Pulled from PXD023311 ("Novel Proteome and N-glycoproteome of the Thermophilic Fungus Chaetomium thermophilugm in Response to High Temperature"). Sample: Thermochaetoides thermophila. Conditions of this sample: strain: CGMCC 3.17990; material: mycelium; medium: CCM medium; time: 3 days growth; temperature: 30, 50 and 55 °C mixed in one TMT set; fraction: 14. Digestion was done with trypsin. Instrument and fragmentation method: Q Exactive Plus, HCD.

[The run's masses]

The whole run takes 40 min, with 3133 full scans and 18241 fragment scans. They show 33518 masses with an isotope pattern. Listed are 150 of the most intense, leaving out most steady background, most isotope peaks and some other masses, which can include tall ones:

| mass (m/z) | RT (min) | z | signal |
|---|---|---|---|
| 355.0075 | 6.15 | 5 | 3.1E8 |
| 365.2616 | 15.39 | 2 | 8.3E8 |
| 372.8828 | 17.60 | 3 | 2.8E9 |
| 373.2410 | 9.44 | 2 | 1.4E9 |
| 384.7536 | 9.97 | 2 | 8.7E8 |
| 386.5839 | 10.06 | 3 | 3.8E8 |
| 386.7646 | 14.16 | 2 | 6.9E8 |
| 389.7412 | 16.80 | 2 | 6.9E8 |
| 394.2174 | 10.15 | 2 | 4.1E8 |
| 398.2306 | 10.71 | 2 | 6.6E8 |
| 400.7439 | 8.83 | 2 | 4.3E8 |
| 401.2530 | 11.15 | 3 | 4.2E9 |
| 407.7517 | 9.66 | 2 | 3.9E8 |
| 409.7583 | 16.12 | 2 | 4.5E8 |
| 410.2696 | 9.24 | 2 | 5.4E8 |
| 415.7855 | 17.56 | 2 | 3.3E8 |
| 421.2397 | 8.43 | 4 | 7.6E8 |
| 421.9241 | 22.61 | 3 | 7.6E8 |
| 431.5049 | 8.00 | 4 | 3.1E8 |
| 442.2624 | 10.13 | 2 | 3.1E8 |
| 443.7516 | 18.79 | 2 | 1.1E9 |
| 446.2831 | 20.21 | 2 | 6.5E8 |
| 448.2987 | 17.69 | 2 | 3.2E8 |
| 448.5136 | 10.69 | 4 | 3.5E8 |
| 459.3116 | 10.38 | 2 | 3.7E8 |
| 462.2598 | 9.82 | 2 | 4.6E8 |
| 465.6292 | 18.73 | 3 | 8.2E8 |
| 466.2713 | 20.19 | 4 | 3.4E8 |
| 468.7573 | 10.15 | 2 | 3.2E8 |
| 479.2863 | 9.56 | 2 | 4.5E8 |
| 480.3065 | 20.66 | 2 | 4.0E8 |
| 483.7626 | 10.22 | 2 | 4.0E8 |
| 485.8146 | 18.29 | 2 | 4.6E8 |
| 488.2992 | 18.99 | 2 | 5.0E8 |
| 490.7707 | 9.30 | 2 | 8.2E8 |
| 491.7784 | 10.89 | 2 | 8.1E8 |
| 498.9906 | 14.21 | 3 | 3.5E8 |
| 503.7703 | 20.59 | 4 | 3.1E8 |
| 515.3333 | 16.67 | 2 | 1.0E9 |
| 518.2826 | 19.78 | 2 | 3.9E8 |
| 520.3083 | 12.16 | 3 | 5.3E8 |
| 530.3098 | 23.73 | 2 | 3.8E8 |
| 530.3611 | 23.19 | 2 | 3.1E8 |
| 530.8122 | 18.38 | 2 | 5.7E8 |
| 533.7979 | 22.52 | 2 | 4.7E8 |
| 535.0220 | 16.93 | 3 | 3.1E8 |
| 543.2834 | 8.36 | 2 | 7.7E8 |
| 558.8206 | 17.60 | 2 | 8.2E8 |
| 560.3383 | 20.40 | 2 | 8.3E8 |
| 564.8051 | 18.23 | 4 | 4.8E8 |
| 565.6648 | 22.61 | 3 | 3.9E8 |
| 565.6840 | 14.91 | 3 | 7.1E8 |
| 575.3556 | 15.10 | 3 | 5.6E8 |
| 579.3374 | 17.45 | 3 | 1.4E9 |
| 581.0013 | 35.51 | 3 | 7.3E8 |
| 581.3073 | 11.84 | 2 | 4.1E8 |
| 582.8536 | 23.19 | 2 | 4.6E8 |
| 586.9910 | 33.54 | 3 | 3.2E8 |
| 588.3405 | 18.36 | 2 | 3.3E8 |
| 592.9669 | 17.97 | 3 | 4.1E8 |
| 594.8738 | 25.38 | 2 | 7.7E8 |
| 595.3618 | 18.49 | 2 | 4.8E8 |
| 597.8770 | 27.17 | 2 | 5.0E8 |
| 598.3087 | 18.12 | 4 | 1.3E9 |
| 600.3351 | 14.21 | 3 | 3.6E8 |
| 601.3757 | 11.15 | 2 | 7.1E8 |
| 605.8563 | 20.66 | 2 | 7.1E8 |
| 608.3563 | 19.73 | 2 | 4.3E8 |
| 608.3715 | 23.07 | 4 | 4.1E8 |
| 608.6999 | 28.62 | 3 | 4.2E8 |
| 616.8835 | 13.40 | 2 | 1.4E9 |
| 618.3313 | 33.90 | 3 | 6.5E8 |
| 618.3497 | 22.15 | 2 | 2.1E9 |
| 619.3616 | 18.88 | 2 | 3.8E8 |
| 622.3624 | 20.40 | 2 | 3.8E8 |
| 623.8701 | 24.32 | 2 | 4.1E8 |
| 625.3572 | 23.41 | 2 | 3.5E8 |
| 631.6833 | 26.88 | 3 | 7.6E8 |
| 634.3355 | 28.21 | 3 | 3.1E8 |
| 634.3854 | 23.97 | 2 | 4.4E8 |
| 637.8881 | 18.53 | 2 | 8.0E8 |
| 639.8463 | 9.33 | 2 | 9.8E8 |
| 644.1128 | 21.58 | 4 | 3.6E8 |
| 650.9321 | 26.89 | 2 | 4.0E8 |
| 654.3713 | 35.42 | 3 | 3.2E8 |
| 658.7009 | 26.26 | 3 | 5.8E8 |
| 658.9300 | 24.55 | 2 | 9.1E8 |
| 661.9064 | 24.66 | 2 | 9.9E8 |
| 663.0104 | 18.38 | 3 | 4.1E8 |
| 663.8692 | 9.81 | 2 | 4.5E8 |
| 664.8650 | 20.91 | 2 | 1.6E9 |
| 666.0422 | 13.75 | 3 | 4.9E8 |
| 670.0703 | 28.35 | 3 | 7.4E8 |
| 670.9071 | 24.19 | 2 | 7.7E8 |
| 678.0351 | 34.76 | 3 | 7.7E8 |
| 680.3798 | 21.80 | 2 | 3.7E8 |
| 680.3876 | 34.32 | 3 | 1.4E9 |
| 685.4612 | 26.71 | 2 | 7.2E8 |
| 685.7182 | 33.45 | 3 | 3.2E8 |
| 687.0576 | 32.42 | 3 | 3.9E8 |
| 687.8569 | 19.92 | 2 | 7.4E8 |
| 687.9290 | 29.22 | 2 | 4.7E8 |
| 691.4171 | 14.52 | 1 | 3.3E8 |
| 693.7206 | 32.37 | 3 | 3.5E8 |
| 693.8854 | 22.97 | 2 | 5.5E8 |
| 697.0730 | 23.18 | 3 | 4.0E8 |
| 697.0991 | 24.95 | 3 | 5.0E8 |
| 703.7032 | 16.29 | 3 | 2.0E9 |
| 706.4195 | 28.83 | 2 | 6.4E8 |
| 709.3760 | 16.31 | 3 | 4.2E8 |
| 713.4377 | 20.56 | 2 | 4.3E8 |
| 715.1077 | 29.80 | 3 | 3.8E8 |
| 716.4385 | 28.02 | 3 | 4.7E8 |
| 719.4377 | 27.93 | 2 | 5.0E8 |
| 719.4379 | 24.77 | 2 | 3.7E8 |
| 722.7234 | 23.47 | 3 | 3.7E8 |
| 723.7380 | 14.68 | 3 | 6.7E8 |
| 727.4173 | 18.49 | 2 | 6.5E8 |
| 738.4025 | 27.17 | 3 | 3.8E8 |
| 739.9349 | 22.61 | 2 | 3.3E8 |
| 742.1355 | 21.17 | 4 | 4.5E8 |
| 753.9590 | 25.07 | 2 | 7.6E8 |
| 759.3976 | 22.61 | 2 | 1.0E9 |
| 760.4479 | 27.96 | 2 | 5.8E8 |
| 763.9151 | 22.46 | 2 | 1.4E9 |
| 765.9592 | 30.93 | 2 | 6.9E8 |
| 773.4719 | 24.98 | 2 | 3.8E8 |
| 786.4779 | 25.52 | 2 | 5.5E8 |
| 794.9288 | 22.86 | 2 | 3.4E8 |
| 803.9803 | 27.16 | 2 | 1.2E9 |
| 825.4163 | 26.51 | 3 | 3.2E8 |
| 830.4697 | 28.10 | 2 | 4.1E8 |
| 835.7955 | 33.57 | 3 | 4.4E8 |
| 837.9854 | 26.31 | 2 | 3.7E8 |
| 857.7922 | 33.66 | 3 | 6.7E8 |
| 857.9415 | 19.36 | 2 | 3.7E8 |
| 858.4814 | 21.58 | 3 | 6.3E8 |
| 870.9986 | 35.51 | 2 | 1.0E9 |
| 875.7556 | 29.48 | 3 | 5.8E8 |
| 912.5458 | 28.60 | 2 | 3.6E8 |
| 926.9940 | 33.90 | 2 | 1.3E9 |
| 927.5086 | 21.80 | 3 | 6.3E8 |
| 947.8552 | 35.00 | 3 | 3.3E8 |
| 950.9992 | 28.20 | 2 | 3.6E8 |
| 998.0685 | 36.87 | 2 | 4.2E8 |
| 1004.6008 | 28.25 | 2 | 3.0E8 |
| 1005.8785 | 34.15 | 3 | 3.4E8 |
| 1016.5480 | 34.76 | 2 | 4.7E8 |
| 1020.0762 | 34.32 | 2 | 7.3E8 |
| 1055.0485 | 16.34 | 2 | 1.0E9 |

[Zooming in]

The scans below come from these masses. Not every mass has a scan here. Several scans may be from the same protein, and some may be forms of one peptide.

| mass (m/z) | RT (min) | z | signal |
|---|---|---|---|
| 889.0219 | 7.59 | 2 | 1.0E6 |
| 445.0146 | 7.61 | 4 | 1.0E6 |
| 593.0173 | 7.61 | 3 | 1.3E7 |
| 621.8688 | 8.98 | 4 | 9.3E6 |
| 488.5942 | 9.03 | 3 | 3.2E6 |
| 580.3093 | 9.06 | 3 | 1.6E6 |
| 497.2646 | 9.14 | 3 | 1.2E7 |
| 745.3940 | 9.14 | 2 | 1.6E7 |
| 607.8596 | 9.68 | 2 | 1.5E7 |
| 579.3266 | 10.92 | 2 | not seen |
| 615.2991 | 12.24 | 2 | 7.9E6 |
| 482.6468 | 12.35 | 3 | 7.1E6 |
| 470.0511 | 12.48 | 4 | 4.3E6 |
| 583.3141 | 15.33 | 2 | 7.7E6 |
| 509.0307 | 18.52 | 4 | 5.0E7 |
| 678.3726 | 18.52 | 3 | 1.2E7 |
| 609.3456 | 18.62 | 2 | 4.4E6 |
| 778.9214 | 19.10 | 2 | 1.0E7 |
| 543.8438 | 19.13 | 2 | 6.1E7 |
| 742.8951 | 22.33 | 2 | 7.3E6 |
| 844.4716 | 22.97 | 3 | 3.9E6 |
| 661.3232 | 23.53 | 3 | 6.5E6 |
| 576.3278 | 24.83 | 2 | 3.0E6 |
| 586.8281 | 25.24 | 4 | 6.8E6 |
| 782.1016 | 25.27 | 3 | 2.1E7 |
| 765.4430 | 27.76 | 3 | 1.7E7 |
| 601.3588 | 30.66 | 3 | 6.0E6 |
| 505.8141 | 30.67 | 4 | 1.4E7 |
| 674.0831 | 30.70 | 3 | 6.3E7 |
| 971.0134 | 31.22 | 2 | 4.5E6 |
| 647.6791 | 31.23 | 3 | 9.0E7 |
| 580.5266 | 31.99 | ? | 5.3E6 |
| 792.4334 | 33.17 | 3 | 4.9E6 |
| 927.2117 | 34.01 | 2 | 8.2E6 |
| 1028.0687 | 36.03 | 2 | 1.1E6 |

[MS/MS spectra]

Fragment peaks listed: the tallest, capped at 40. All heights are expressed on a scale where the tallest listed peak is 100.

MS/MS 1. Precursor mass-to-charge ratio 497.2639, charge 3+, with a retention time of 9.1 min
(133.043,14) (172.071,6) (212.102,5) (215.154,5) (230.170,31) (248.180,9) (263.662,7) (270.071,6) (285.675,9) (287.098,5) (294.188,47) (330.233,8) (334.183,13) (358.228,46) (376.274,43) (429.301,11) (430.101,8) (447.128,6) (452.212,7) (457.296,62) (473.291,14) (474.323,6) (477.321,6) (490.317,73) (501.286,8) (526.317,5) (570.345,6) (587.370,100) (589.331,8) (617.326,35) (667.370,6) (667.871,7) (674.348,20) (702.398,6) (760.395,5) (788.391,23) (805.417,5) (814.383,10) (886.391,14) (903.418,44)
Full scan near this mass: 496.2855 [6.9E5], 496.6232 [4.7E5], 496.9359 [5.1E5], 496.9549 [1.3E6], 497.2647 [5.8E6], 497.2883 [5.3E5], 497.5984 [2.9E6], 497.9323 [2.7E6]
Best candidate: (+229.16)-QVC(+57.02)GNDPNK(+229.16)
Posterior probability: 99%
Fragment matches: C(cam) immonium = 133.043, GN internal = 172.071, PN internal = 212.102, tag ion = 230.170, y3-NH3^2+ = 285.675, GND internal = 287.098, y3^2+ = 294.188, a1 = 330.233, b1 = 358.228, y1 = 376.274, a2 = 429.301, C(+57.02)GND internal = 447.128, b2 = 457.296, y2-NH3 = 473.291, y2 = 490.317, y3-NH3 = 570.345, y3 = 587.370, a3 = 589.331, b3 = 617.326, b4 = 674.348, y4 = 702.398, a5 = 760.395, b5 = 788.391, b6-NH3 = 886.391, b6 = 903.418

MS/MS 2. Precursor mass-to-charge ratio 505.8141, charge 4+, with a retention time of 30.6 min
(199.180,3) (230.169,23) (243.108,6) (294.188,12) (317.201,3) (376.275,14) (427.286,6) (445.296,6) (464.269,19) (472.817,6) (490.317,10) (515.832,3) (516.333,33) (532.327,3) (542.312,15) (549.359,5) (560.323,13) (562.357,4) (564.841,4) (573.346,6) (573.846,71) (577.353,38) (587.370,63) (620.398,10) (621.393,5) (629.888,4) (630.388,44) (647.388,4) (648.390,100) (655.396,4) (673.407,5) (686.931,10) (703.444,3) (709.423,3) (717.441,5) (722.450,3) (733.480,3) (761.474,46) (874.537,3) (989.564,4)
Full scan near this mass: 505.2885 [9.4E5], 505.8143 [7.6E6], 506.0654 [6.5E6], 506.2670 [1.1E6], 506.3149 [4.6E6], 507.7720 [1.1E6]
Best candidate: (+229.16)-SFLALLDSK(+229.16)PNK(+229.16)
Posterior probability: 99%
Fragment matches: tag ion = 230.169, y3^2+ = 294.188, b1 = 317.201, y1 = 376.275, SK(+229.16)-H2O internal = 427.286, SK(+229.16) internal = 445.296, b2 = 464.269, y4^2+ = 472.817, y2 = 490.317, y5^2+ = 516.333, DSK(+229.16)-H2O internal = 542.312, a3 = 549.359, DSK(+229.16) internal = 560.323, y6-H2O^2+ = 564.841, y6^2+ = 573.846, b3 = 577.353, y3 = 587.370, a4 = 620.398, y7^2+ = 630.388, b4 = 648.390, LDSK(+229.16) internal = 673.407, y8^2+ = 686.931, b9^2+ = 717.441, y9^2+ = 722.450, a5 = 733.480, b5 = 761.474

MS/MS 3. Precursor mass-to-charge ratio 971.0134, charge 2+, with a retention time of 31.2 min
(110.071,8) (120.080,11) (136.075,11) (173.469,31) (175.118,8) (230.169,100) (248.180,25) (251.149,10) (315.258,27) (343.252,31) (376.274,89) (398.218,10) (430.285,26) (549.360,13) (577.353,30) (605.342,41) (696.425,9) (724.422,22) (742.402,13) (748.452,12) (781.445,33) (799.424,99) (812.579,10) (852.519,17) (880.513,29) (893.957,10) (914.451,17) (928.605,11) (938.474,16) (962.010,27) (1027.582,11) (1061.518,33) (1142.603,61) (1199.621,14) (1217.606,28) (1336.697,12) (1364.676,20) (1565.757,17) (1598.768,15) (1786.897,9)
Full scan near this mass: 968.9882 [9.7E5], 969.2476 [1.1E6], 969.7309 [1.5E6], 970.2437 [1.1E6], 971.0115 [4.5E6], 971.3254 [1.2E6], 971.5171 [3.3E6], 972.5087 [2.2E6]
Best candidate: (+229.16)-ISFFGVFDGHGGDK(+229.16)
Posterior probability: 99%
Fragment matches: H immonium = 110.071, F immonium = 120.080, tag ion = 230.169, a1 = 315.258, b1 = 343.252, y1 = 376.274, b2 = 430.285, a3 = 549.360, b3 = 577.353, y4 = 605.342, a4 = 696.425, b4 = 724.422, y5 = 742.402, b5 = 781.445, y6 = 799.424, a6 = 852.519, b6 = 880.513, y7 = 914.451, prec-H2O^2+ = 962.010, b7 = 1027.582, y8 = 1061.518, b8 = 1142.603, b9 = 1199.621, y10 = 1217.606, b10 = 1336.697, y11 = 1364.676, b13 = 1565.757, y13 = 1598.768

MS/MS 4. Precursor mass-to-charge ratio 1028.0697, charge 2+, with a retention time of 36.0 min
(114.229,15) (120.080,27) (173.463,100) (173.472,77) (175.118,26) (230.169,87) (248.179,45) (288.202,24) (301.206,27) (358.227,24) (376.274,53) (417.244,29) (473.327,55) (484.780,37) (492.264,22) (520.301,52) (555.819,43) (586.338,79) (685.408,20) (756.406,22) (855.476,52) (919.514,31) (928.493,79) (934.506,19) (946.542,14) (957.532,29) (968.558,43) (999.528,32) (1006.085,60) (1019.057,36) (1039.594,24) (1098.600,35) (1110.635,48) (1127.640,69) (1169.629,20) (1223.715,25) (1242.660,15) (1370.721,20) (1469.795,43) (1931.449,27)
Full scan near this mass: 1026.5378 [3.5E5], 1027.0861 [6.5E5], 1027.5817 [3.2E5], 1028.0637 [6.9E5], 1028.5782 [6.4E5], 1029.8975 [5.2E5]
Best candidate: (+229.16)-AGLDVQDAVALLQDELR
Posterior probability: 99%
Fragment matches: y1 = 175.118, tag ion = 230.169, y2 = 288.202, b1 = 301.206, b2 = 358.227, y3 = 417.244, b4 = 586.338, b5 = 685.408, b7 = 928.493, y8 = 957.532, b8 = 999.528, prec-H2O^2+ = 1019.057, b9 = 1098.600, y10 = 1127.640, b10 = 1169.629, y11 = 1242.660, y12 = 1370.721, y13 = 1469.795

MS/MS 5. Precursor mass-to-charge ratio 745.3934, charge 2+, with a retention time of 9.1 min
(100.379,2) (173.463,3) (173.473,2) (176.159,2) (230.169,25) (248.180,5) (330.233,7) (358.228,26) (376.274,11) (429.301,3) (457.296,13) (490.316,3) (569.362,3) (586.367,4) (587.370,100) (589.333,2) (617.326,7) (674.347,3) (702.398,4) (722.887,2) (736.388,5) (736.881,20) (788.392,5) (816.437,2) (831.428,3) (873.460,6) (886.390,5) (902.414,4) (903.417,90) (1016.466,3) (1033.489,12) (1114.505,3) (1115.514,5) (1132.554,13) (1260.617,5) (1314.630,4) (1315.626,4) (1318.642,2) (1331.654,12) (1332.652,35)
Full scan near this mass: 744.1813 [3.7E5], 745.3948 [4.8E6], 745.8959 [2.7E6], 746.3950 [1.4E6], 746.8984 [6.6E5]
Same neutral mass as scan 1, at another charge and at about the same time. Recurring here: that scan's b3, b4, b5, b6, y1, y2, y3 and y4.
Best candidate: (+229.16)-QVC(+57.02)GNDPNK(+229.16)
Posterior probability: 99%
Fragment matches: tag ion = 230.169, a1 = 330.233, b1 = 358.228, y1 = 376.274, a2 = 429.301, b2 = 457.296, y2 = 490.316, y3-H2O = 569.362, y3 = 587.370, a3 = 589.333, b3 = 617.326, b4 = 674.347, y4 = 702.398, prec-H2O^2+ = 736.388, prec-NH3^2+ = 736.881, b5 = 788.392, y5 = 816.437, y6 = 873.460, b6-NH3 = 886.390, b6 = 903.417, y7-NH3 = 1016.466, y7 = 1033.489, b8 = 1114.505, y8 = 1132.554

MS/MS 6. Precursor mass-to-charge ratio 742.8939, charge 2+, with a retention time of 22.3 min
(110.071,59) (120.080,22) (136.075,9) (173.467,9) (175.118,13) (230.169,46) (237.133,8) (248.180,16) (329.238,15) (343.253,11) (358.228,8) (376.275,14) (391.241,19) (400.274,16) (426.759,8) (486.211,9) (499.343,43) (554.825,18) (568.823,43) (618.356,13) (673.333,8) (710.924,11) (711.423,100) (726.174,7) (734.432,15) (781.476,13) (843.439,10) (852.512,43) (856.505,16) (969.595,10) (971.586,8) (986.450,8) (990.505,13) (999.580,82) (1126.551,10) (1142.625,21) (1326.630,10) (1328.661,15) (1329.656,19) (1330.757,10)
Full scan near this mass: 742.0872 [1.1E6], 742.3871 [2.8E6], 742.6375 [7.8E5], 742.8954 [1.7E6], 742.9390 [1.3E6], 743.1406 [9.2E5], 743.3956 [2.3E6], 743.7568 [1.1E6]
Best candidate: (+229.16)-AVVPGAGAFHVAC(+57.02)
Posterior probability: 95%
Fragment matches: H immonium = 110.071, F immonium = 120.080, tag ion = 230.169, HV internal = 237.133, b2 = 400.274, y4 = 486.211, b3 = 499.343, b10^2+ = 568.823, b11^2+ = 618.356, b7 = 781.476, b8 = 852.512, a9 = 971.586, y10 = 986.450, b9 = 999.580

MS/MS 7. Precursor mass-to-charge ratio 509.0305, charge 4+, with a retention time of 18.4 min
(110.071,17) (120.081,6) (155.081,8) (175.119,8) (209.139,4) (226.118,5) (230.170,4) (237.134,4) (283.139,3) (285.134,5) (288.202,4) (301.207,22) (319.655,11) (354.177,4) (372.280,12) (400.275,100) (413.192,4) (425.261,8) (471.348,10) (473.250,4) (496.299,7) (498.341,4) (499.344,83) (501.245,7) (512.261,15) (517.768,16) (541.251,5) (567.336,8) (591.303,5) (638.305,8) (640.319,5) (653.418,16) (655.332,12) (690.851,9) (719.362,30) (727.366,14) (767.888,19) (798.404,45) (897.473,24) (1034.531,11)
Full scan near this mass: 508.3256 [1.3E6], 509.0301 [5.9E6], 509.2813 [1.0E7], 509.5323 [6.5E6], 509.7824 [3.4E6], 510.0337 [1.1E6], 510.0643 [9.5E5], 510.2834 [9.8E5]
Compared with scan 6, the neutral mass is about 548.32 Da heavier. Recurring here: that scan's b2 and b3. Moved by the same mass: scan 6's y4 to 1034.531 (y9 here).
Best candidate: (+229.16)-AVVPGAGAFHVAC(+57.02)AAHLR
Posterior probability: 99%
Fragment matches: H immonium = 110.071, F immonium = 120.081, PG internal = 155.081, y1 = 175.119, HV-CO internal = 209.139, PGA internal = 226.118, tag ion = 230.170, HV internal = 237.134, PGAG internal = 283.139, FH internal = 285.134, y2 = 288.202, b1 = 301.207, PGAGA internal = 354.177, a2 = 372.280, b2 = 400.275, GAFH internal = 413.192, y3 = 425.261, a3 = 471.348, y4 = 496.299, b3 = 499.344, PGAGAF internal = 501.245, y15^3+ = 512.261, y9^2+ = 517.768, y5 = 567.336, y10^2+ = 591.303, b5 = 653.418, y12^2+ = 655.332, y13^2+ = 690.851, y14^2+ = 719.362, y6 = 727.366, y15^2+ = 767.888, y7 = 798.404, y8 = 897.473, y9 = 1034.531

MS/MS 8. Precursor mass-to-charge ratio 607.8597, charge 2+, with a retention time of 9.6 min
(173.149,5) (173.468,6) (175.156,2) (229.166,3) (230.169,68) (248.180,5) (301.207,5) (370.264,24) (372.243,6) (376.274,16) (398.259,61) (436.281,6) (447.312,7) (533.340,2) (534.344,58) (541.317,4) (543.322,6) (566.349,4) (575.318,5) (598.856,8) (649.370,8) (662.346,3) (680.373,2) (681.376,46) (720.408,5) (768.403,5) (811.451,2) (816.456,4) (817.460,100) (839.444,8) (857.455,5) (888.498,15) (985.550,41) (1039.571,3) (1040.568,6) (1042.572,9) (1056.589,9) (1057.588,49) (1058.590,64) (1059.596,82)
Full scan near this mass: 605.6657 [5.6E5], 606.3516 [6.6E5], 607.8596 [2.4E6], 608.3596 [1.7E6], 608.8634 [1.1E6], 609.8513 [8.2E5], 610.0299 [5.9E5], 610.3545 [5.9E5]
Best candidate: (+229.16)-PAPADSAK(+229.16)
Posterior probability: 99%
Fragment matches: tag ion = 230.169, a2 = 370.264, y1 = 376.274, b2 = 398.259, y2 = 447.312, y3 = 534.344, b4 = 566.349, prec-H2O^2+ = 598.856, y4 = 649.370, b5 = 681.376, y5 = 720.408, b6 = 768.403, a7 = 811.451, y6 = 817.460, b7 = 839.444, y7 = 888.498

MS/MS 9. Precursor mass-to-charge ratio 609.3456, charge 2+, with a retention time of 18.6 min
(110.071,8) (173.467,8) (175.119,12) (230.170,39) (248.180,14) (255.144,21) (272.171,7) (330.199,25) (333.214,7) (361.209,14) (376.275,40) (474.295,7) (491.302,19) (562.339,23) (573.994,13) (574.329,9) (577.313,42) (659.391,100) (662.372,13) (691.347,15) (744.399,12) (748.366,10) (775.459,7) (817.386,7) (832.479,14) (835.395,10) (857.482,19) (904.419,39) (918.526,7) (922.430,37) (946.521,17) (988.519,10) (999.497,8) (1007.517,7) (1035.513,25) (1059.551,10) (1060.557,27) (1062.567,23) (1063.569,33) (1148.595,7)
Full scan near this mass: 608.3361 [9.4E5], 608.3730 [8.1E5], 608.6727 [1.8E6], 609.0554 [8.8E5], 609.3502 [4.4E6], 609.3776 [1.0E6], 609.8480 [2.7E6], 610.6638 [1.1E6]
Best candidate: (+229.16)-MLSTIGNPR
Posterior probability: 99%
Fragment matches: y1 = 175.119, tag ion = 230.170, y2-NH3 = 255.144, y2 = 272.171, a1 = 333.214, b1 = 361.209, b2 = 474.295, b4 = 662.372, y7 = 744.399, b5 = 775.459, b6 = 832.479, y8 = 857.482, a7 = 918.526, b7 = 946.521

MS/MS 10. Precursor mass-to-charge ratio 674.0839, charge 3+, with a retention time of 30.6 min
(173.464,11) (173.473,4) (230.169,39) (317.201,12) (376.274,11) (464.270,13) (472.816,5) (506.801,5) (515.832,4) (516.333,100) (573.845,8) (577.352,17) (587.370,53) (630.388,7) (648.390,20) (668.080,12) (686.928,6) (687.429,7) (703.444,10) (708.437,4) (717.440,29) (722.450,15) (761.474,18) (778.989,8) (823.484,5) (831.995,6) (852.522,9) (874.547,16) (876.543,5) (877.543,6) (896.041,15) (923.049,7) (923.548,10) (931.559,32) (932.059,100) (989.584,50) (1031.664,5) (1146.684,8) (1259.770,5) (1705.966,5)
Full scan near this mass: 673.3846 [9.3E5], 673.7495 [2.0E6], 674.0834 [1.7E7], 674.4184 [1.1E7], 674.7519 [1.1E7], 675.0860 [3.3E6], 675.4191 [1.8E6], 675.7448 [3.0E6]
The same neutral mass as scan 2, in a different charge state and at about the same time. The peaks in common include that scan's y1, y3, y4^2+, y5^2+, y6^2+, y7^2+, y8^2+ and y9^2+.
Best candidate: (+229.16)-SFLALLDSK(+229.16)PNK(+229.16)
Posterior probability: 99%
Fragment matches: tag ion = 230.169, b1 = 317.201, y1 = 376.274, b2 = 464.270, y4^2+ = 472.816, y5^2+ = 516.333, y6^2+ = 573.845, b3 = 577.352, y3 = 587.370, y7^2+ = 630.388, b4 = 648.390, prec-H2O^3+ = 668.080, y8^2+ = 686.928, y8^2+ 13C = 687.429, b9-H2O^2+ = 708.437, b9^2+ = 717.440, y9^2+ = 722.450, b5 = 761.474, y10^2+ = 778.989, y11^2+ = 852.522, b7 = 989.584, y5 = 1031.664, y6 = 1146.684, y7 = 1259.770

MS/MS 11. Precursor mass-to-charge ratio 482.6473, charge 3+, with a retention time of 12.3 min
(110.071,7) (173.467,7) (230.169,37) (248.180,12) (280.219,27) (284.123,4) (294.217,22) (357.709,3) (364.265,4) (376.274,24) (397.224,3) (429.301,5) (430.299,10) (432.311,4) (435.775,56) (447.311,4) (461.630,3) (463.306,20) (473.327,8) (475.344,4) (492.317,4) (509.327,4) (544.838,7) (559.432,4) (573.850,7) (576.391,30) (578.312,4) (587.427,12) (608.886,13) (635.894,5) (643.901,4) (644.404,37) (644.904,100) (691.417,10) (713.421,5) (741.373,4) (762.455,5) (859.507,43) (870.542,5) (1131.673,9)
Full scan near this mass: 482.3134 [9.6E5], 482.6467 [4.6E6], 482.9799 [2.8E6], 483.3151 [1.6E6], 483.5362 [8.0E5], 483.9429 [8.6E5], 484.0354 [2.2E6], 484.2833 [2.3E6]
Best candidate: (+229.16)-K(+229.16)PADISK(+229.16)
Posterior probability: 99%
Fragment matches: tag ion = 230.169, PAD internal = 284.123, b1^2+ = 294.217, y1 = 376.274, b4^2+ = 435.775, y2 = 463.306, b5^2+ = 492.317, a1 = 559.432, y3 = 576.391, b1 = 587.427, y4 = 691.417, y5 = 762.455, y6 = 859.507, b4 = 870.542

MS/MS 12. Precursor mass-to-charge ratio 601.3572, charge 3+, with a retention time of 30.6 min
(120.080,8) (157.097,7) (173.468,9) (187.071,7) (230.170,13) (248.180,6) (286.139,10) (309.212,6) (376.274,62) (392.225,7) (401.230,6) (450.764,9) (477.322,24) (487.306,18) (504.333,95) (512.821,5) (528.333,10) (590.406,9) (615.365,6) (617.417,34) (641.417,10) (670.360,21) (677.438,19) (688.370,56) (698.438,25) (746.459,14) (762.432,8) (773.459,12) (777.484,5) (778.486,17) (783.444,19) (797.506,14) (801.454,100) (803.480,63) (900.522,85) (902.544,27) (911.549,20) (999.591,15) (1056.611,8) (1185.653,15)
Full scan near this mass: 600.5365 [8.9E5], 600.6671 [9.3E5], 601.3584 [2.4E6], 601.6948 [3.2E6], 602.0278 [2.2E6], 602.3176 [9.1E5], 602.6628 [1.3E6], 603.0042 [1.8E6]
Best candidate: (+229.16)-ELESIVVGEIQK(+229.16)
Posterior probability: 99%
Fragment matches: VG internal = 157.097, GE internal = 187.071, tag ion = 230.170, VGE internal = 286.139, y3^2+ = 309.212, y1 = 376.274, y2-NH3 = 487.306, y2 = 504.333, y3 = 617.417, b4-H2O = 670.360, b4 = 688.370, y4 = 746.459, a5 = 773.459, b5-H2O = 783.444, b5 = 801.454, y5 = 803.480, b6 = 900.522, y6 = 902.544, b7 = 999.591, b8 = 1056.611, b9 = 1185.653
Probably mixed in: (+229.16)-NIALGVNLTSLTK(+229.16) (3+), giving y2 = 477.322, b3 = 528.333, y3 = 590.406, b4 = 641.417, y4 = 677.438, b5 = 698.438, y5 = 778.486, b6 = 797.506, b7 = 911.549

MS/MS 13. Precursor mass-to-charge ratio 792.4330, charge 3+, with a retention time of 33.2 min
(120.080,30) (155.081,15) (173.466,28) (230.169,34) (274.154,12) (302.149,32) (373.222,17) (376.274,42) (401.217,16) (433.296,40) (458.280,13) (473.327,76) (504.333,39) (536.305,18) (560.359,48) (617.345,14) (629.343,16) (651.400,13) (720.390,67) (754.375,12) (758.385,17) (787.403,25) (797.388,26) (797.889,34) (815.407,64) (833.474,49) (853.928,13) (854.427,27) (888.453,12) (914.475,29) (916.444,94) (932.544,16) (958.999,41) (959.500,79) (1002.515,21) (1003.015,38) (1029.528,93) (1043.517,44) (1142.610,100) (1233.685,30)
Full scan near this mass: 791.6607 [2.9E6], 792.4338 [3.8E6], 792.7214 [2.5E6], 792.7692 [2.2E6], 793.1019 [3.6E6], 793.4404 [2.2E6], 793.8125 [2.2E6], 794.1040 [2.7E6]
Best candidate: (+229.16)-GIEEEEILPGFVLC(+57.02)SPK(+229.16)
Posterior probability: 99%
Fragment matches: F immonium = 120.080, PG internal = 155.081, tag ion = 230.169, PGF internal = 302.149, y1 = 376.274, PGFV internal = 401.217, y2 = 473.327, y3 = 560.359, y9^2+ = 617.345, y4 = 720.390, b5 = 787.403, y5 = 833.474, a6 = 888.453, b6 = 916.444, y6 = 932.544, b7 = 1029.528, b8 = 1142.610, y9 = 1233.685

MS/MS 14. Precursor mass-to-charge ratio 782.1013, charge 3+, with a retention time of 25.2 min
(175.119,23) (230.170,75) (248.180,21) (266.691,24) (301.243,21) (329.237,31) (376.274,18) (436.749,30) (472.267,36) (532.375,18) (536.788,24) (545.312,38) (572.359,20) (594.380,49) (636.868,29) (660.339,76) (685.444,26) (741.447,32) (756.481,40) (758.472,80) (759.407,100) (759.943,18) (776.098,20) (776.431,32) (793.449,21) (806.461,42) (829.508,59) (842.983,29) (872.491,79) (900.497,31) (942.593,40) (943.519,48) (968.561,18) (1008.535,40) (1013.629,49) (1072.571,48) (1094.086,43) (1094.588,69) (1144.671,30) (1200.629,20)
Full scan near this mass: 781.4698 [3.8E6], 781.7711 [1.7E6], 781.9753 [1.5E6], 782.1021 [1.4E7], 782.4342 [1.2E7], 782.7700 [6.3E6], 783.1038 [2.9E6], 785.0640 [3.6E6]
Best candidate: (+229.16)-VTDDVLAEQMALAPEK(+229.16)R
Posterior probability: 99%
Fragment matches: y1 = 175.119, tag ion = 230.170, y2^2+ = 266.691, a1 = 301.243, b1 = 329.237, y2 = 532.375, b3 = 545.312, y9^2+ = 636.868, b4 = 660.339, y4-NH3 = 741.447, y4 = 758.472, b5 = 759.407, prec-H2O^3+ = 776.098, prec-NH3^3+ = 776.431, y12^2+ = 793.449, y5 = 829.508, y13^2+ = 842.983, b6 = 872.491, y14^2+ = 900.497, y6 = 942.593, y16^2+ = 1008.535, y7 = 1013.629, b8 = 1072.571, y8 = 1144.671, b9 = 1200.629

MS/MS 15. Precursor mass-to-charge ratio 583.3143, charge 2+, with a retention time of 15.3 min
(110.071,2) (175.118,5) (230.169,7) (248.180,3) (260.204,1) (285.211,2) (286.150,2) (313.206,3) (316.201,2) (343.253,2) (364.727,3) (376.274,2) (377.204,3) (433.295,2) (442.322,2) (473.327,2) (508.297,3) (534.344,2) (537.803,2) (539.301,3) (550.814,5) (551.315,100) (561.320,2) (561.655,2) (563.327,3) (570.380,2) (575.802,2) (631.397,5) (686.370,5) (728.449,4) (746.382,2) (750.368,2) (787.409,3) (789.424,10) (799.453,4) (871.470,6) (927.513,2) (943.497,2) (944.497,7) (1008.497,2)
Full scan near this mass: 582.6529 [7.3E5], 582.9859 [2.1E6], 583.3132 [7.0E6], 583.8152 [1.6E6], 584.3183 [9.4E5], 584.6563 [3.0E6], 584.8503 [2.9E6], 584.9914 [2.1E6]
Best candidate: (+229.16)-M(+15.99)PEFIQR
Posterior probability: 90%
Fragment matches: y1 = 175.118, tag ion = 230.169, y2-NH3 = 286.150, b1 = 377.204, b3-CH4SO = 539.301, prec-CH4SO^2+ = 551.315, y4 = 563.327, b4-CH4SO = 686.370, b4 = 750.368, y6 = 789.424, b5-CH4SO = 799.453, b6-CH4SO = 927.513

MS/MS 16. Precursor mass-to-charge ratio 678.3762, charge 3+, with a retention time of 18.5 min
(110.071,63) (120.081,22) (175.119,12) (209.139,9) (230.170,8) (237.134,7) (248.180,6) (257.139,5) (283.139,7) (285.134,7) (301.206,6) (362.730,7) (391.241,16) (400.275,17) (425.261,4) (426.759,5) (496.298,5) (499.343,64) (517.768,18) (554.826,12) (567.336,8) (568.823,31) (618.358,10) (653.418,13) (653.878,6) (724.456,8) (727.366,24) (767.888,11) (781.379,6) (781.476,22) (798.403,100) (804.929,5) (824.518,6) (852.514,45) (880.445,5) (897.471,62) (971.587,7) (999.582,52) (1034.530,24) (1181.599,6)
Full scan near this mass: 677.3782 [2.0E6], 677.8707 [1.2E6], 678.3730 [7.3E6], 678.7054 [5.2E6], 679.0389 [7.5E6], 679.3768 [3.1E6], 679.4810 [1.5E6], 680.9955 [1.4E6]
The same neutral mass as scan 7, at another charge and at about the same time. The peaks in common include that scan's y4, y5, y6, y7, y8, y9, y9^2+ and y15^2+.
Best candidate: (+229.16)-AVVPGAGAFHVAC(+57.02)AAHLR
Posterior probability: 90%
Fragment matches: H immonium = 110.071, F immonium = 120.081, y1 = 175.119, HV-CO internal = 209.139, tag ion = 230.170, HV internal = 237.134, FH-CO internal = 257.139, PGAG internal = 283.139, FH internal = 285.134, b1 = 301.206, b2 = 400.275, y3 = 425.261, y4 = 496.298, b3 = 499.343, y9^2+ = 517.768, y5 = 567.336, b10^2+ = 568.823, b11^2+ = 618.358, b5 = 653.418, b12^2+ = 653.878, b6 = 724.456, y6 = 727.366, y15^2+ = 767.888, y7-NH3 = 781.379, b7 = 781.476, y7 = 798.403, b15^2+ = 804.929, a8 = 824.518, b8 = 852.514, y8-NH3 = 880.445, y8 = 897.471, a9 = 971.587, b9 = 999.582, y9 = 1034.530, y10 = 1181.599

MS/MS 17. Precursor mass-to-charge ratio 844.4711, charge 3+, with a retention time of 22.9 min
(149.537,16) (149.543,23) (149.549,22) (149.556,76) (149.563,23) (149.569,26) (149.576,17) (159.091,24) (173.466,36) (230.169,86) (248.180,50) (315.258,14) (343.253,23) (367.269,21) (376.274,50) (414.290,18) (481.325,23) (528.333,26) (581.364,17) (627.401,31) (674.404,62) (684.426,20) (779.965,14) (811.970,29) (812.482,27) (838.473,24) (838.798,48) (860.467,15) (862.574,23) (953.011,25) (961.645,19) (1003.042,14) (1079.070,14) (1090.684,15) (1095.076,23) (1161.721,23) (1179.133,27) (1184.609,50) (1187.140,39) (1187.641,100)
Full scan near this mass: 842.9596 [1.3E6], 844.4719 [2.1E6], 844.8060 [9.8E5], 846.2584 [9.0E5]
Best candidate: (+229.16)-LANVGQQEDWAEVEK(+229.16)K(+229.16)
Posterior probability: 99%
Fragment matches: W immonium = 159.091, tag ion = 230.169, a1 = 315.258, b1 = 343.253, y2^2+ = 367.269, y1 = 376.274, b2 = 414.290, y4^2+ = 481.325, b3 = 528.333, y6^2+ = 581.364, b4 = 627.401, y7^2+ = 674.404, b5 = 684.426, b6 = 812.482, prec-H2O^3+ = 838.473, prec-NH3^3+ = 838.798, y10^2+ = 860.467, y3 = 862.574, y12^2+ = 953.011, y4 = 961.645, y5 = 1090.684, y15^2+ = 1095.076, y6 = 1161.721, b9 = 1184.609

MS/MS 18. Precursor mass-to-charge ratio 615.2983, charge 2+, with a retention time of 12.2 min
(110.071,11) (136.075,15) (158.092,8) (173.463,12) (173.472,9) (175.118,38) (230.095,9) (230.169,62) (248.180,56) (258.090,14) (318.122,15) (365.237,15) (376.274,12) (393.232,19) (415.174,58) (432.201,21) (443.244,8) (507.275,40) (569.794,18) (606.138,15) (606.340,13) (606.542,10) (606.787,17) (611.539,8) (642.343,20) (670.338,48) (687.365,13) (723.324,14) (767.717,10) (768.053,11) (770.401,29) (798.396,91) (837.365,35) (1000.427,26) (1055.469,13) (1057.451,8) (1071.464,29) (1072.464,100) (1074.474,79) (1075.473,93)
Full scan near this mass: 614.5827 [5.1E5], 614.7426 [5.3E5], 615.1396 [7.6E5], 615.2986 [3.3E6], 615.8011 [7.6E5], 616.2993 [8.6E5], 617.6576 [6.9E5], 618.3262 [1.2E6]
Best candidate: (+229.16)-YNYQPC(+57.02)R
Posterior probability: 99%
Fragment matches: Y immonium = 136.075, y1-NH3 = 158.092, y1 = 175.118, PC(+57.02)-CO internal = 230.095, tag ion = 230.169, PC(+57.02) internal = 258.090, y2-NH3 = 318.122, a1 = 365.237, b1 = 393.232, y3-NH3 = 415.174, y3 = 432.201, b2 = 507.275, prec-NH3^2+ = 606.787, a3 = 642.343, b3 = 670.338, y5 = 723.324, a4 = 770.401, b4 = 798.396, y6 = 837.365, b6 = 1055.469

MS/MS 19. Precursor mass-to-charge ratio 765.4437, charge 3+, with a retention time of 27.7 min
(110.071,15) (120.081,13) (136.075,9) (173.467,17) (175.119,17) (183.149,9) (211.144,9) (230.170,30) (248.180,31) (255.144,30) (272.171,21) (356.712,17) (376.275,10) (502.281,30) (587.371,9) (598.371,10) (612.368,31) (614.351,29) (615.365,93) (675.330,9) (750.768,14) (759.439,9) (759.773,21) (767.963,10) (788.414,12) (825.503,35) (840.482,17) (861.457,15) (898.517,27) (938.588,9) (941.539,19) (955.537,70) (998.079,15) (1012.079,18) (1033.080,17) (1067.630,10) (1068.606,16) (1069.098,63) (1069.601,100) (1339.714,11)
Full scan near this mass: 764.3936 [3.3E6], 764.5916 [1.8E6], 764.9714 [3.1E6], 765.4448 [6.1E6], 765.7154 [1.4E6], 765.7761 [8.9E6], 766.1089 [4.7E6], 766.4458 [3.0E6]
Best candidate: (+229.16)-GGSALPLIERPITFNNIPR
Posterior probability: 99%
Fragment matches: F immonium = 120.081, y1 = 175.119, LP-CO internal = 183.149, LP internal = 211.144, tag ion = 230.170, y2-NH3 = 255.144, y2 = 272.171, b4 = 502.281, a5 = 587.371, b10^2+ = 612.368, y10^2+ = 614.351, b5 = 615.365, prec-H2O^3+ = 759.439, prec-NH3^3+ = 759.773, b13^2+ = 767.963, b7 = 825.503, y14^2+ = 840.482, y7 = 861.457, b15^2+ = 898.517, b8 = 938.588, b16^2+ = 955.537, b17^2+ = 1012.079, b9 = 1067.630, y11-NH3 = 1339.714

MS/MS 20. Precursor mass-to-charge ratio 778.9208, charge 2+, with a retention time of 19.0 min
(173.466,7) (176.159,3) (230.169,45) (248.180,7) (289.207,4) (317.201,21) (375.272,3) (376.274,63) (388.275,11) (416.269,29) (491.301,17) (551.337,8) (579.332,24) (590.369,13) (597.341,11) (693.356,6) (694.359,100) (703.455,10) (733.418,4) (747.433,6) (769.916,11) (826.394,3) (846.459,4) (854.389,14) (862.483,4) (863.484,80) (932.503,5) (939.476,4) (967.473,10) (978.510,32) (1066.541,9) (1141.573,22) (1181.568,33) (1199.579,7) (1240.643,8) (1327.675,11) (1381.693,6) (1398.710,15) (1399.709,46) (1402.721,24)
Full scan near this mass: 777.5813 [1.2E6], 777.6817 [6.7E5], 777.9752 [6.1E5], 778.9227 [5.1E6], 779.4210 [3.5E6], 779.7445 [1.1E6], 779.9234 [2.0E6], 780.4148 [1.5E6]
Best candidate: (+229.16)-SVYN(+0.98)C(+57.02)IVDK(+229.16)
Posterior probability: 99%
Fragment matches: tag ion = 230.169, a1 = 289.207, b1 = 317.201, y1 = 376.274, a2 = 388.275, b2 = 416.269, y2 = 491.301, a3 = 551.337, b3 = 579.332, y3 = 590.369, b4 = 694.359, y4 = 703.455, prec-H2O^2+ = 769.916, a5 = 826.394, y5-NH3 = 846.459, b5 = 854.389, y5 = 863.484, a6 = 939.476, b6 = 967.473, y6 = 978.510, b7 = 1066.541, y7 = 1141.573, b8 = 1181.568, y8 = 1240.643

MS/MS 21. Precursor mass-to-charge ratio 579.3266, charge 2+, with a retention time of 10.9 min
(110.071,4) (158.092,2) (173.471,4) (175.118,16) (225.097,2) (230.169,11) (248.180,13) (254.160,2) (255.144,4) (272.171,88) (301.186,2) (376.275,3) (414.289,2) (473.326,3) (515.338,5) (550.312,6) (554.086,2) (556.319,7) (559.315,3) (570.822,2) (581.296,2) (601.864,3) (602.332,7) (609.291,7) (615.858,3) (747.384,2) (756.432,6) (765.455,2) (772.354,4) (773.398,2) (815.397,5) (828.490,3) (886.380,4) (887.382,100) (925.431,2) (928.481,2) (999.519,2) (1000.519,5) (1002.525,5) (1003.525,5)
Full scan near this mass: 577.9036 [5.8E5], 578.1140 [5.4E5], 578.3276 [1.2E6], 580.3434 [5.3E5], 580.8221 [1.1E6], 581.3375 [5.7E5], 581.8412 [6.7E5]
Best candidate: (+229.16)-SAVDNGPIR
Posterior probability: 55%
Alternatives: (+229.16)-SAVDNGIPR, probability 5%; something else, probability 40%
The order of two neighbouring residues is in doubt.
Fragment matches (top candidate): y1-NH3 = 158.092, y1 = 175.118, tag ion = 230.169, y5 = 556.319, prec-NH3^2+ = 570.822, b4 = 602.332, b6 = 773.398

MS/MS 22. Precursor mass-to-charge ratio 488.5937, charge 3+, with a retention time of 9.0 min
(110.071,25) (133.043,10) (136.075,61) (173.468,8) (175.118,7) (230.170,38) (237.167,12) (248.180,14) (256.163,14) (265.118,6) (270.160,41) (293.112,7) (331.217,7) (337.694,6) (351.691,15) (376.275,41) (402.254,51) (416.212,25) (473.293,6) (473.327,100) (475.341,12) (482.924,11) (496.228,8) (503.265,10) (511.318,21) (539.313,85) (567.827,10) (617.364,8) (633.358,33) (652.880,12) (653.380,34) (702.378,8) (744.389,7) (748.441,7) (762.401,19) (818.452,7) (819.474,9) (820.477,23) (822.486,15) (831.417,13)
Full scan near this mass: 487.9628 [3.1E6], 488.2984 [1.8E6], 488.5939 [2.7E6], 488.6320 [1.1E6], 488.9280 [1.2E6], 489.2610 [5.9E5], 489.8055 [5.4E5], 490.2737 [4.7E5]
Best candidate: (+229.16)-TAHYEC(+57.02)PK(+229.16)
Posterior probability: 99%
Fragment matches: H immonium = 110.071, C(cam) immonium = 133.043, Y immonium = 136.075, tag ion = 230.170, y2^2+ = 237.167, YE-CO internal = 265.118, b3^2+ = 270.160, YE internal = 293.112, b1 = 331.217, b4^2+ = 351.691, y1 = 376.275, b2 = 402.254, b5^2+ = 416.212, y2 = 473.327, b6^2+ = 496.228, a3 = 511.318, b3 = 539.313, y3 = 633.358, b4 = 702.378, y4-H2O = 744.389, y4 = 762.401, b5 = 831.417

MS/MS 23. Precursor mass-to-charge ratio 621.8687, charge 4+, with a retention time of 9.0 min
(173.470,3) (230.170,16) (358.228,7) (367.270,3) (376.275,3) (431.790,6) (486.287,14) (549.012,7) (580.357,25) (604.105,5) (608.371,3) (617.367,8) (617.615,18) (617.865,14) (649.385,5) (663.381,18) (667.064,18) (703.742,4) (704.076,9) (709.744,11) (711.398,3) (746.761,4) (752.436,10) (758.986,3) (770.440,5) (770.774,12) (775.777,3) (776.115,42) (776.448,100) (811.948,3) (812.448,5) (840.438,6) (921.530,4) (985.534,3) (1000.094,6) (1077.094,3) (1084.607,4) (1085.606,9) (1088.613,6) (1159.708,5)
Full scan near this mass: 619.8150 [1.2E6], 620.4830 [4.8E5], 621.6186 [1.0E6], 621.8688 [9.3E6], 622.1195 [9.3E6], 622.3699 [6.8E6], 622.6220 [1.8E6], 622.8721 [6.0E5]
Best candidate: (+229.16)-QQPQEQK(+229.16)PAEEK(+229.16)K(+229.16)
Posterior probability: 99%
Fragment matches: tag ion = 230.170, b1 = 358.228, y2^2+ = 367.270, y1 = 376.275, y3^2+ = 431.790, b2 = 486.287, y8^3+ = 549.012, y6^2+ = 580.357, prec-H2O^4+ = 617.367, prec-NH3^4+ = 617.615, prec-NH3^4+ 13C = 617.865, b7^2+ = 663.381, y11^3+ = 667.064, y12^3+ = 709.744, b4 = 711.398, y7^2+ = 758.986, b10^2+ = 811.948, a5 = 812.448, b5 = 840.438, y11^2+ = 1000.094, y6 = 1159.708

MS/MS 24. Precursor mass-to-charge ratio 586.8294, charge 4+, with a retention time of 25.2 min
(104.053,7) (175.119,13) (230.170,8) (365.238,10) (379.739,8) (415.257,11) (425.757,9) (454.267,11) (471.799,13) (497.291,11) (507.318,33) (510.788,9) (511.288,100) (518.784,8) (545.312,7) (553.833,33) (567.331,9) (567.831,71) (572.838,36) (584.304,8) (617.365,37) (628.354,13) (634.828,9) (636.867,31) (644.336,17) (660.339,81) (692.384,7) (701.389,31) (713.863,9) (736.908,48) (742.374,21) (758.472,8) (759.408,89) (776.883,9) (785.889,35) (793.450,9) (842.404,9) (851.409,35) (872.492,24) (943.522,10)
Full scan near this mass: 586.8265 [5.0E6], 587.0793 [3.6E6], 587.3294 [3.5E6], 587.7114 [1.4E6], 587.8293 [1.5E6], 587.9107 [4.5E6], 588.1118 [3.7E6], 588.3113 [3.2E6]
The same neutral mass as scan 14, in a different charge state and at about the same time. The peaks in common include that scan's b3, b4, b5, b6, y1, y4, y9^2+ and y12^2+.
Best candidate: (+229.16)-VTDDVLAEQMALAPEK(+229.16)R
Posterior probability: 99%
Fragment matches: M immonium = 104.053, y1 = 175.119, tag ion = 230.170, y4^2+ = 379.739, y5^2+ = 415.257, y6^2+ = 471.799, y7^2+ = 507.318, b3 = 545.312, y8^2+ = 572.838, y9-NH3^2+ = 628.354, y9^2+ = 636.867, b4 = 660.339, y10-H2O^2+ = 692.384, y10^2+ = 701.389, y11^2+ = 736.908, y4 = 758.472, b5 = 759.408, y12^2+ = 793.450, b6 = 872.492, b7 = 943.522

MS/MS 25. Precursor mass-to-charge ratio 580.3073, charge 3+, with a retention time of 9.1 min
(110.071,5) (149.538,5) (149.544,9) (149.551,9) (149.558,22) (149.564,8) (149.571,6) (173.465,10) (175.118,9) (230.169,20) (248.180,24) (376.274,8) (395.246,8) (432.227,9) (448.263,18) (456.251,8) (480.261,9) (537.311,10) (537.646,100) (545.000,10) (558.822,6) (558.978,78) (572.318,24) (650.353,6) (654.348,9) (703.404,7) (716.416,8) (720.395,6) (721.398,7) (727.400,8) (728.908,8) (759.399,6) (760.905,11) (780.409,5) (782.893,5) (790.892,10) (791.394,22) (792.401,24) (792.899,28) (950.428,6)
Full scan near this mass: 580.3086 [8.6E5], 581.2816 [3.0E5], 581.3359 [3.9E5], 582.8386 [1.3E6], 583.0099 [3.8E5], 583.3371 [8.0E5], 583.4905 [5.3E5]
Best candidate: unidentified

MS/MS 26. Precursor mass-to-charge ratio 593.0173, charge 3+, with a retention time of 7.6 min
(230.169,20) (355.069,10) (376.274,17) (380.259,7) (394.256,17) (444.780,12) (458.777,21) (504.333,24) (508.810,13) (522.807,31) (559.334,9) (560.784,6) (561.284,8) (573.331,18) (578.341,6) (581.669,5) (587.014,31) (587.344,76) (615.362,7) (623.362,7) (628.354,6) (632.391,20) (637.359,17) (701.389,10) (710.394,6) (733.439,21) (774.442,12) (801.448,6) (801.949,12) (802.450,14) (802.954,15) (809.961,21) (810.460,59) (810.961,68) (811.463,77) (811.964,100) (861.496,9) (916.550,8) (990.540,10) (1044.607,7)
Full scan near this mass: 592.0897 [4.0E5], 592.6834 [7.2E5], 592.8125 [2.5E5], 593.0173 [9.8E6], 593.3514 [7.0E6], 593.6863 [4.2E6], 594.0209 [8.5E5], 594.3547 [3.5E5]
Best candidate: (+229.16)-K(+229.16)AEEQTQQK(+229.16)
Posterior probability: 99%
Fragment matches: tag ion = 230.169, y1 = 376.274, b3^2+ = 394.256, b4^2+ = 458.777, y2 = 504.333, b5^2+ = 522.807, b6^2+ = 573.331, prec-H2O^3+ = 587.014, prec-NH3^3+ = 587.344, y3-NH3 = 615.362, b7-H2O^2+ = 628.354, y3 = 632.391, b7^2+ = 637.359, b8^2+ = 701.389, y4 = 733.439, y5 = 861.496, b4 = 916.550, y6 = 990.540, b5 = 1044.607

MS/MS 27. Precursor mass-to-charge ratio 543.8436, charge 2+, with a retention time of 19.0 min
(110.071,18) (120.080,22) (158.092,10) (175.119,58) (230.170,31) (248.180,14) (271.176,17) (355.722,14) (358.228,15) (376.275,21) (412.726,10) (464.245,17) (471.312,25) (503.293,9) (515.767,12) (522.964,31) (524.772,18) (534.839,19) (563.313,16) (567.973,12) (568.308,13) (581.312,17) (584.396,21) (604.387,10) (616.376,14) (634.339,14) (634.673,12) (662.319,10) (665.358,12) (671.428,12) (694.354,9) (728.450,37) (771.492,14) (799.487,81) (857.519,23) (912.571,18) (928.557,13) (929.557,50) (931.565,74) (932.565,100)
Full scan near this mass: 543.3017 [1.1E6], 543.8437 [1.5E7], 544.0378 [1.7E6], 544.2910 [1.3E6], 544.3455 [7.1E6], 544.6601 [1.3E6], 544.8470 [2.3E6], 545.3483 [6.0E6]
Best candidate: (+229.16)-GAILSGAIR
Posterior probability: 99%
Fragment matches: y1-NH3 = 158.092, y1 = 175.119, tag ion = 230.170, y2-NH3 = 271.176, b2 = 358.228, b3 = 471.312, y5 = 503.293, prec-H2O^2+ = 534.839, b4 = 584.396, y6 = 616.376, b5 = 671.428, b6 = 728.450, a7 = 771.492, b7 = 799.487, b8 = 912.571

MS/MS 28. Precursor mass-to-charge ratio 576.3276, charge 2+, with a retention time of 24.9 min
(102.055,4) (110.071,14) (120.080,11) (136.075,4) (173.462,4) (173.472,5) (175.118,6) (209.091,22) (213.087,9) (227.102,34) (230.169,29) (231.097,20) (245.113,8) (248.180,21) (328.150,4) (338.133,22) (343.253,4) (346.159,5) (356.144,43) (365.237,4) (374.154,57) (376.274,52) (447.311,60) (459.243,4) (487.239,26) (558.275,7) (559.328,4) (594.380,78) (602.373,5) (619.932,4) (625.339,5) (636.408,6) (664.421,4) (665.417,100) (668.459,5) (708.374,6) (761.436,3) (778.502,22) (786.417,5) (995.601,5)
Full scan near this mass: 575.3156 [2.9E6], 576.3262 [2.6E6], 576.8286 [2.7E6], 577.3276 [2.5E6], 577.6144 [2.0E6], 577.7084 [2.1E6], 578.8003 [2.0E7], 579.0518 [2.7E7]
Best candidate: (+42.01)-TTEIAFAK(+229.16)
Posterior probability: 99%
Fragment matches: E immonium = 102.055, F immonium = 120.080, TE-H2O internal = 213.087, b2-H2O = 227.102, tag ion = 230.169, TE internal = 231.097, b2 = 245.113, a3 = 346.159, b3-H2O = 356.144, b3 = 374.154, y1 = 376.274, y2 = 447.311, a4 = 459.243, b4 = 487.239, b5 = 558.275, y3 = 594.380, y4 = 665.417, y5 = 778.502

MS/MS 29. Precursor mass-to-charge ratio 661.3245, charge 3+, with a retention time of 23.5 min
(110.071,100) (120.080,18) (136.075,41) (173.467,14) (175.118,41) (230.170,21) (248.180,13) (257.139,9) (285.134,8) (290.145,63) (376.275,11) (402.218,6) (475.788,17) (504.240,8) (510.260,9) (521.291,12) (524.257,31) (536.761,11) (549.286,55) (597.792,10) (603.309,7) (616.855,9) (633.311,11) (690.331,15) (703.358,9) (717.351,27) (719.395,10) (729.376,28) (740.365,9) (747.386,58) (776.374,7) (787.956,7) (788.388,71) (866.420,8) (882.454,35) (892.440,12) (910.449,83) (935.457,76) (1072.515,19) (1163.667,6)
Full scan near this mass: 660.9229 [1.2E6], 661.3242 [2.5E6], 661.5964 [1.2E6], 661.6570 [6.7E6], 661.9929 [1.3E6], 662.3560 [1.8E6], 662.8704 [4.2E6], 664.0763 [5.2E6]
Best candidate: (+229.16)-DGFPTYHFANVVDDR
Posterior probability: 99%
Fragment matches: H immonium = 110.071, F immonium = 120.080, Y immonium = 136.075, y1 = 175.118, tag ion = 230.170, HF-CO internal = 257.139, HF internal = 285.134, y2 = 290.145, b2 = 402.218, y4 = 504.240, a3 = 521.291, b7^2+ = 524.257, y9^2+ = 536.761, b3 = 549.286, b8^2+ = 597.792, y5 = 603.309, b9^2+ = 633.311, b10^2+ = 690.331, y6 = 717.351, a5 = 719.395, b5-H2O = 729.376, b5 = 747.386, y7 = 788.388, a6 = 882.454, b6-H2O = 892.440, b6 = 910.449, y8 = 935.457, y9 = 1072.515

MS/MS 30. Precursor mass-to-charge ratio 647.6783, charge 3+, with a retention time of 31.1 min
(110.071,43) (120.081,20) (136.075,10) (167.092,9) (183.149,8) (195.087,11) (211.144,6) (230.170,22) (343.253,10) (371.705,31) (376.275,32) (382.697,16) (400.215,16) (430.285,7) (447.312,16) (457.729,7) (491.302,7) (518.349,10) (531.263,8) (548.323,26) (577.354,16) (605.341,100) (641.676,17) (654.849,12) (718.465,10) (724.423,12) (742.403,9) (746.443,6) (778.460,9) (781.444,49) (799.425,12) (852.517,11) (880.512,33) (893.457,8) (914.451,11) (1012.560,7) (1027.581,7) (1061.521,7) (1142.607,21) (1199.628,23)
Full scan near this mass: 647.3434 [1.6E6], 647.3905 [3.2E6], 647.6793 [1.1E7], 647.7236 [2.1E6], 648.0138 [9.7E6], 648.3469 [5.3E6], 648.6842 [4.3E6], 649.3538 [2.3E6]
The same neutral mass as scan 3, at another charge and at about the same time. Shared peaks include that scan's b8, b9, y1, y4, y5, y6, y7 and y8.
Best candidate: (+229.16)-ISFFGVFDGHGGDK(+229.16)
Posterior probability: 99%
Fragment matches: H immonium = 110.071, F immonium = 120.081, GH-CO internal = 167.092, GH internal = 195.087, tag ion = 230.170, b1 = 343.253, y5^2+ = 371.705, y1 = 376.275, y6^2+ = 400.215, b2 = 430.285, y7^2+ = 457.729, y2 = 491.302, y8^2+ = 531.263, y3 = 548.323, b3 = 577.354, y4 = 605.341, prec-H2O^3+ = 641.676, b4 = 724.423, y5 = 742.403, b5 = 781.444, y6 = 799.425, a6 = 852.517, b6 = 880.512, y7 = 914.451, b7 = 1027.581, y8 = 1061.521, b8 = 1142.607, b9 = 1199.628

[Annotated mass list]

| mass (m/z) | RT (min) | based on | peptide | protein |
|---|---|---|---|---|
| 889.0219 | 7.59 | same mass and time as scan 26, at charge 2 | (+229.16)-K(+229.16)AEEQTQQK(+229.16) | Protein phosphatase 2C homolog 2 (G0SD91) |
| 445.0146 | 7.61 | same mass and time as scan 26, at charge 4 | (+229.16)-K(+229.16)AEEQTQQK(+229.16) | Protein phosphatase 2C homolog 2 (G0SD91) |
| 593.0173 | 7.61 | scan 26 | (+229.16)-K(+229.16)AEEQTQQK(+229.16) | Protein phosphatase 2C homolog 2 (G0SD91) |
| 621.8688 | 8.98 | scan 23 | (+229.16)-QQPQEQK(+229.16)PAEEK(+229.16)K(+229.16) | Ubiquitin-like domain-containing protein (G0RYB1) |
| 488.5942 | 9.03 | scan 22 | (+229.16)-TAHYEC(+57.02)PK(+229.16) | Uncharacterized protein (G0S669) |
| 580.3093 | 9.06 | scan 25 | unlabelled | - |
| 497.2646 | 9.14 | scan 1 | (+229.16)-QVC(+57.02)GNDPNK(+229.16) | T-complex protein 1 subunit zeta (G0S2Z9) |
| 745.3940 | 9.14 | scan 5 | (+229.16)-QVC(+57.02)GNDPNK(+229.16) | T-complex protein 1 subunit zeta (G0S2Z9) |
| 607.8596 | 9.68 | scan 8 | (+229.16)-PAPADSAK(+229.16) | Uncharacterized protein (G0S669) |
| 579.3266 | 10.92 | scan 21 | (+229.16)-SAVDNGPIR (uncertain) | Signal peptidase complex catalytic subunit SEC11 (G0S718), if the peptide is right |
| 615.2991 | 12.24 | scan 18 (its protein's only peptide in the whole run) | (+229.16)-YNYQPC(+57.02)R | Putative GTP-binding protein (G0S1B5) (rests on one peptide) |
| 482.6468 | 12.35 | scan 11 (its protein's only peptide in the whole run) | (+229.16)-K(+229.16)PADISK(+229.16) | VPS4-associated protein 1 (G0S3H5) (rests on one peptide) |
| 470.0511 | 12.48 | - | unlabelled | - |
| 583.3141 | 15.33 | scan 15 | (+229.16)-M(+15.99)PEFIQR | Argininosuccinate synthase (G0S254) |
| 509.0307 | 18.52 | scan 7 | (+229.16)-AVVPGAGAFHVAC(+57.02)AAHLR | T-complex protein 1 subunit zeta (G0S2Z9) |
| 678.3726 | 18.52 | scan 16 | (+229.16)-AVVPGAGAFHVAC(+57.02)AAHLR | T-complex protein 1 subunit zeta (G0S2Z9) |
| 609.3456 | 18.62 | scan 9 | (+229.16)-MLSTIGNPR | Signal peptidase complex catalytic subunit SEC11 (G0S718) |
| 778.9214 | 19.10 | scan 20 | (+229.16)-SVYN(+0.98)C(+57.02)IVDK(+229.16) | T-complex protein 1 subunit zeta (G0S2Z9) |
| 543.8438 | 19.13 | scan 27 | (+229.16)-GAILSGAIR | Pantoate--beta-alanine ligase (G0S4J3) |
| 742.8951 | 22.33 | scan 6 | (+229.16)-AVVPGAGAFHVAC(+57.02) | T-complex protein 1 subunit zeta (G0S2Z9) |
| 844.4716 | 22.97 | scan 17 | (+229.16)-LANVGQQEDWAEVEK(+229.16)K(+229.16) | Argininosuccinate synthase (G0S254) |
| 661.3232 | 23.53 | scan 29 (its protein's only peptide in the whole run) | (+229.16)-DGFPTYHFANVVDDR | Glutamate--tRNA ligase, mitochondrial (G0S6V2) (rests on one peptide) |
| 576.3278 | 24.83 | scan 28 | (+42.01)-TTEIAFAK(+229.16) | Ubiquitin-like domain-containing protein (G0RYB1) |
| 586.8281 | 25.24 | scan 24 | (+229.16)-VTDDVLAEQMALAPEK(+229.16)R | Pantoate--beta-alanine ligase (G0S4J3) |
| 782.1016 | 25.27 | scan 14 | (+229.16)-VTDDVLAEQMALAPEK(+229.16)R | Pantoate--beta-alanine ligase (G0S4J3) |
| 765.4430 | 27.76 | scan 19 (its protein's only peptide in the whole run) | (+229.16)-GGSALPLIERPITFNNIPR | Mitochondrial ribosomal protein l7-like protein (G0SE17) (rests on one peptide) |
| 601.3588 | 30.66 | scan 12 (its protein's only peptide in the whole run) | (+229.16)-ELESIVVGEIQK(+229.16) | Putative phosphatidylinositol 4,5-bisphosphate protein (G0SAZ0) (rests on one peptide) |
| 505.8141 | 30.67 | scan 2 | (+229.16)-SFLALLDSK(+229.16)PNK(+229.16) | Ubiquitin-like domain-containing protein (G0RYB1) |
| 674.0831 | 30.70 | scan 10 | (+229.16)-SFLALLDSK(+229.16)PNK(+229.16) | Ubiquitin-like domain-containing protein (G0RYB1) |
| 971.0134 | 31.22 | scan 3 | (+229.16)-ISFFGVFDGHGGDK(+229.16) | Protein phosphatase 2C homolog 2 (G0SD91) |
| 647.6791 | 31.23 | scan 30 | (+229.16)-ISFFGVFDGHGGDK(+229.16) | Protein phosphatase 2C homolog 2 (G0SD91) |
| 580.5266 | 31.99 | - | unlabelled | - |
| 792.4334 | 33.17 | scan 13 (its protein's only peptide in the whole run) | (+229.16)-GIEEEEILPGFVLC(+57.02)SPK(+229.16) | Elongation factor 1-alpha (G0SAK6) (rests on one peptide) |
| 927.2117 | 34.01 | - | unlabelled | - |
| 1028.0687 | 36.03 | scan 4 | (+229.16)-AGLDVQDAVALLQDELR | T-complex protein 1 subunit zeta (G0S2Z9) |

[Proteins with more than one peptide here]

- Scans 1, 4, 5, 6, 7, 16 and 20: 5 peptides of T-complex protein 1 subunit zeta (CTHT_0019120, G0S2Z9, Chaetomium thermophilum). These scans cover residues 280-288, 398-424 and 458-474 of its 546 residues.
- Scans 2, 10, 23 and 28: 3 peptides of Ubiquitin-like domain-containing protein (CTHT_0006060, G0RYB1, Chaetomium thermophilum). These scans cover residues 2-21 and 176-188 of its 273 residues.
- Scans 3, 26 and 30: 2 peptides of Protein phosphatase 2C homolog 2 (CTHT_0050940, G0SD91, Chaetomium thermophilum). These scans cover residues 61-74 and 427-435 of its 437 residues.
- Scans 8 and 22: 2 peptides of Uncharacterized protein (CTHT_0034390, G0S669, Chaetomium thermophilum). These scans cover residues 43-50 and 256-263 of its 318 residues.
- Scans 14, 24 and 27: 2 peptides of Pantoate--beta-alanine ligase (CTHT_0031170, G0S4J3, Chaetomium thermophilum). These scans cover residues 272-288 and 315-323 of its 356 residues.
- Scans 15 and 17: 2 peptides of Argininosuccinate synthase (CTHT_0016030, G0S254, Chaetomium thermophilum). These scans cover residues 60-75 and 172-178 of its 981 residues.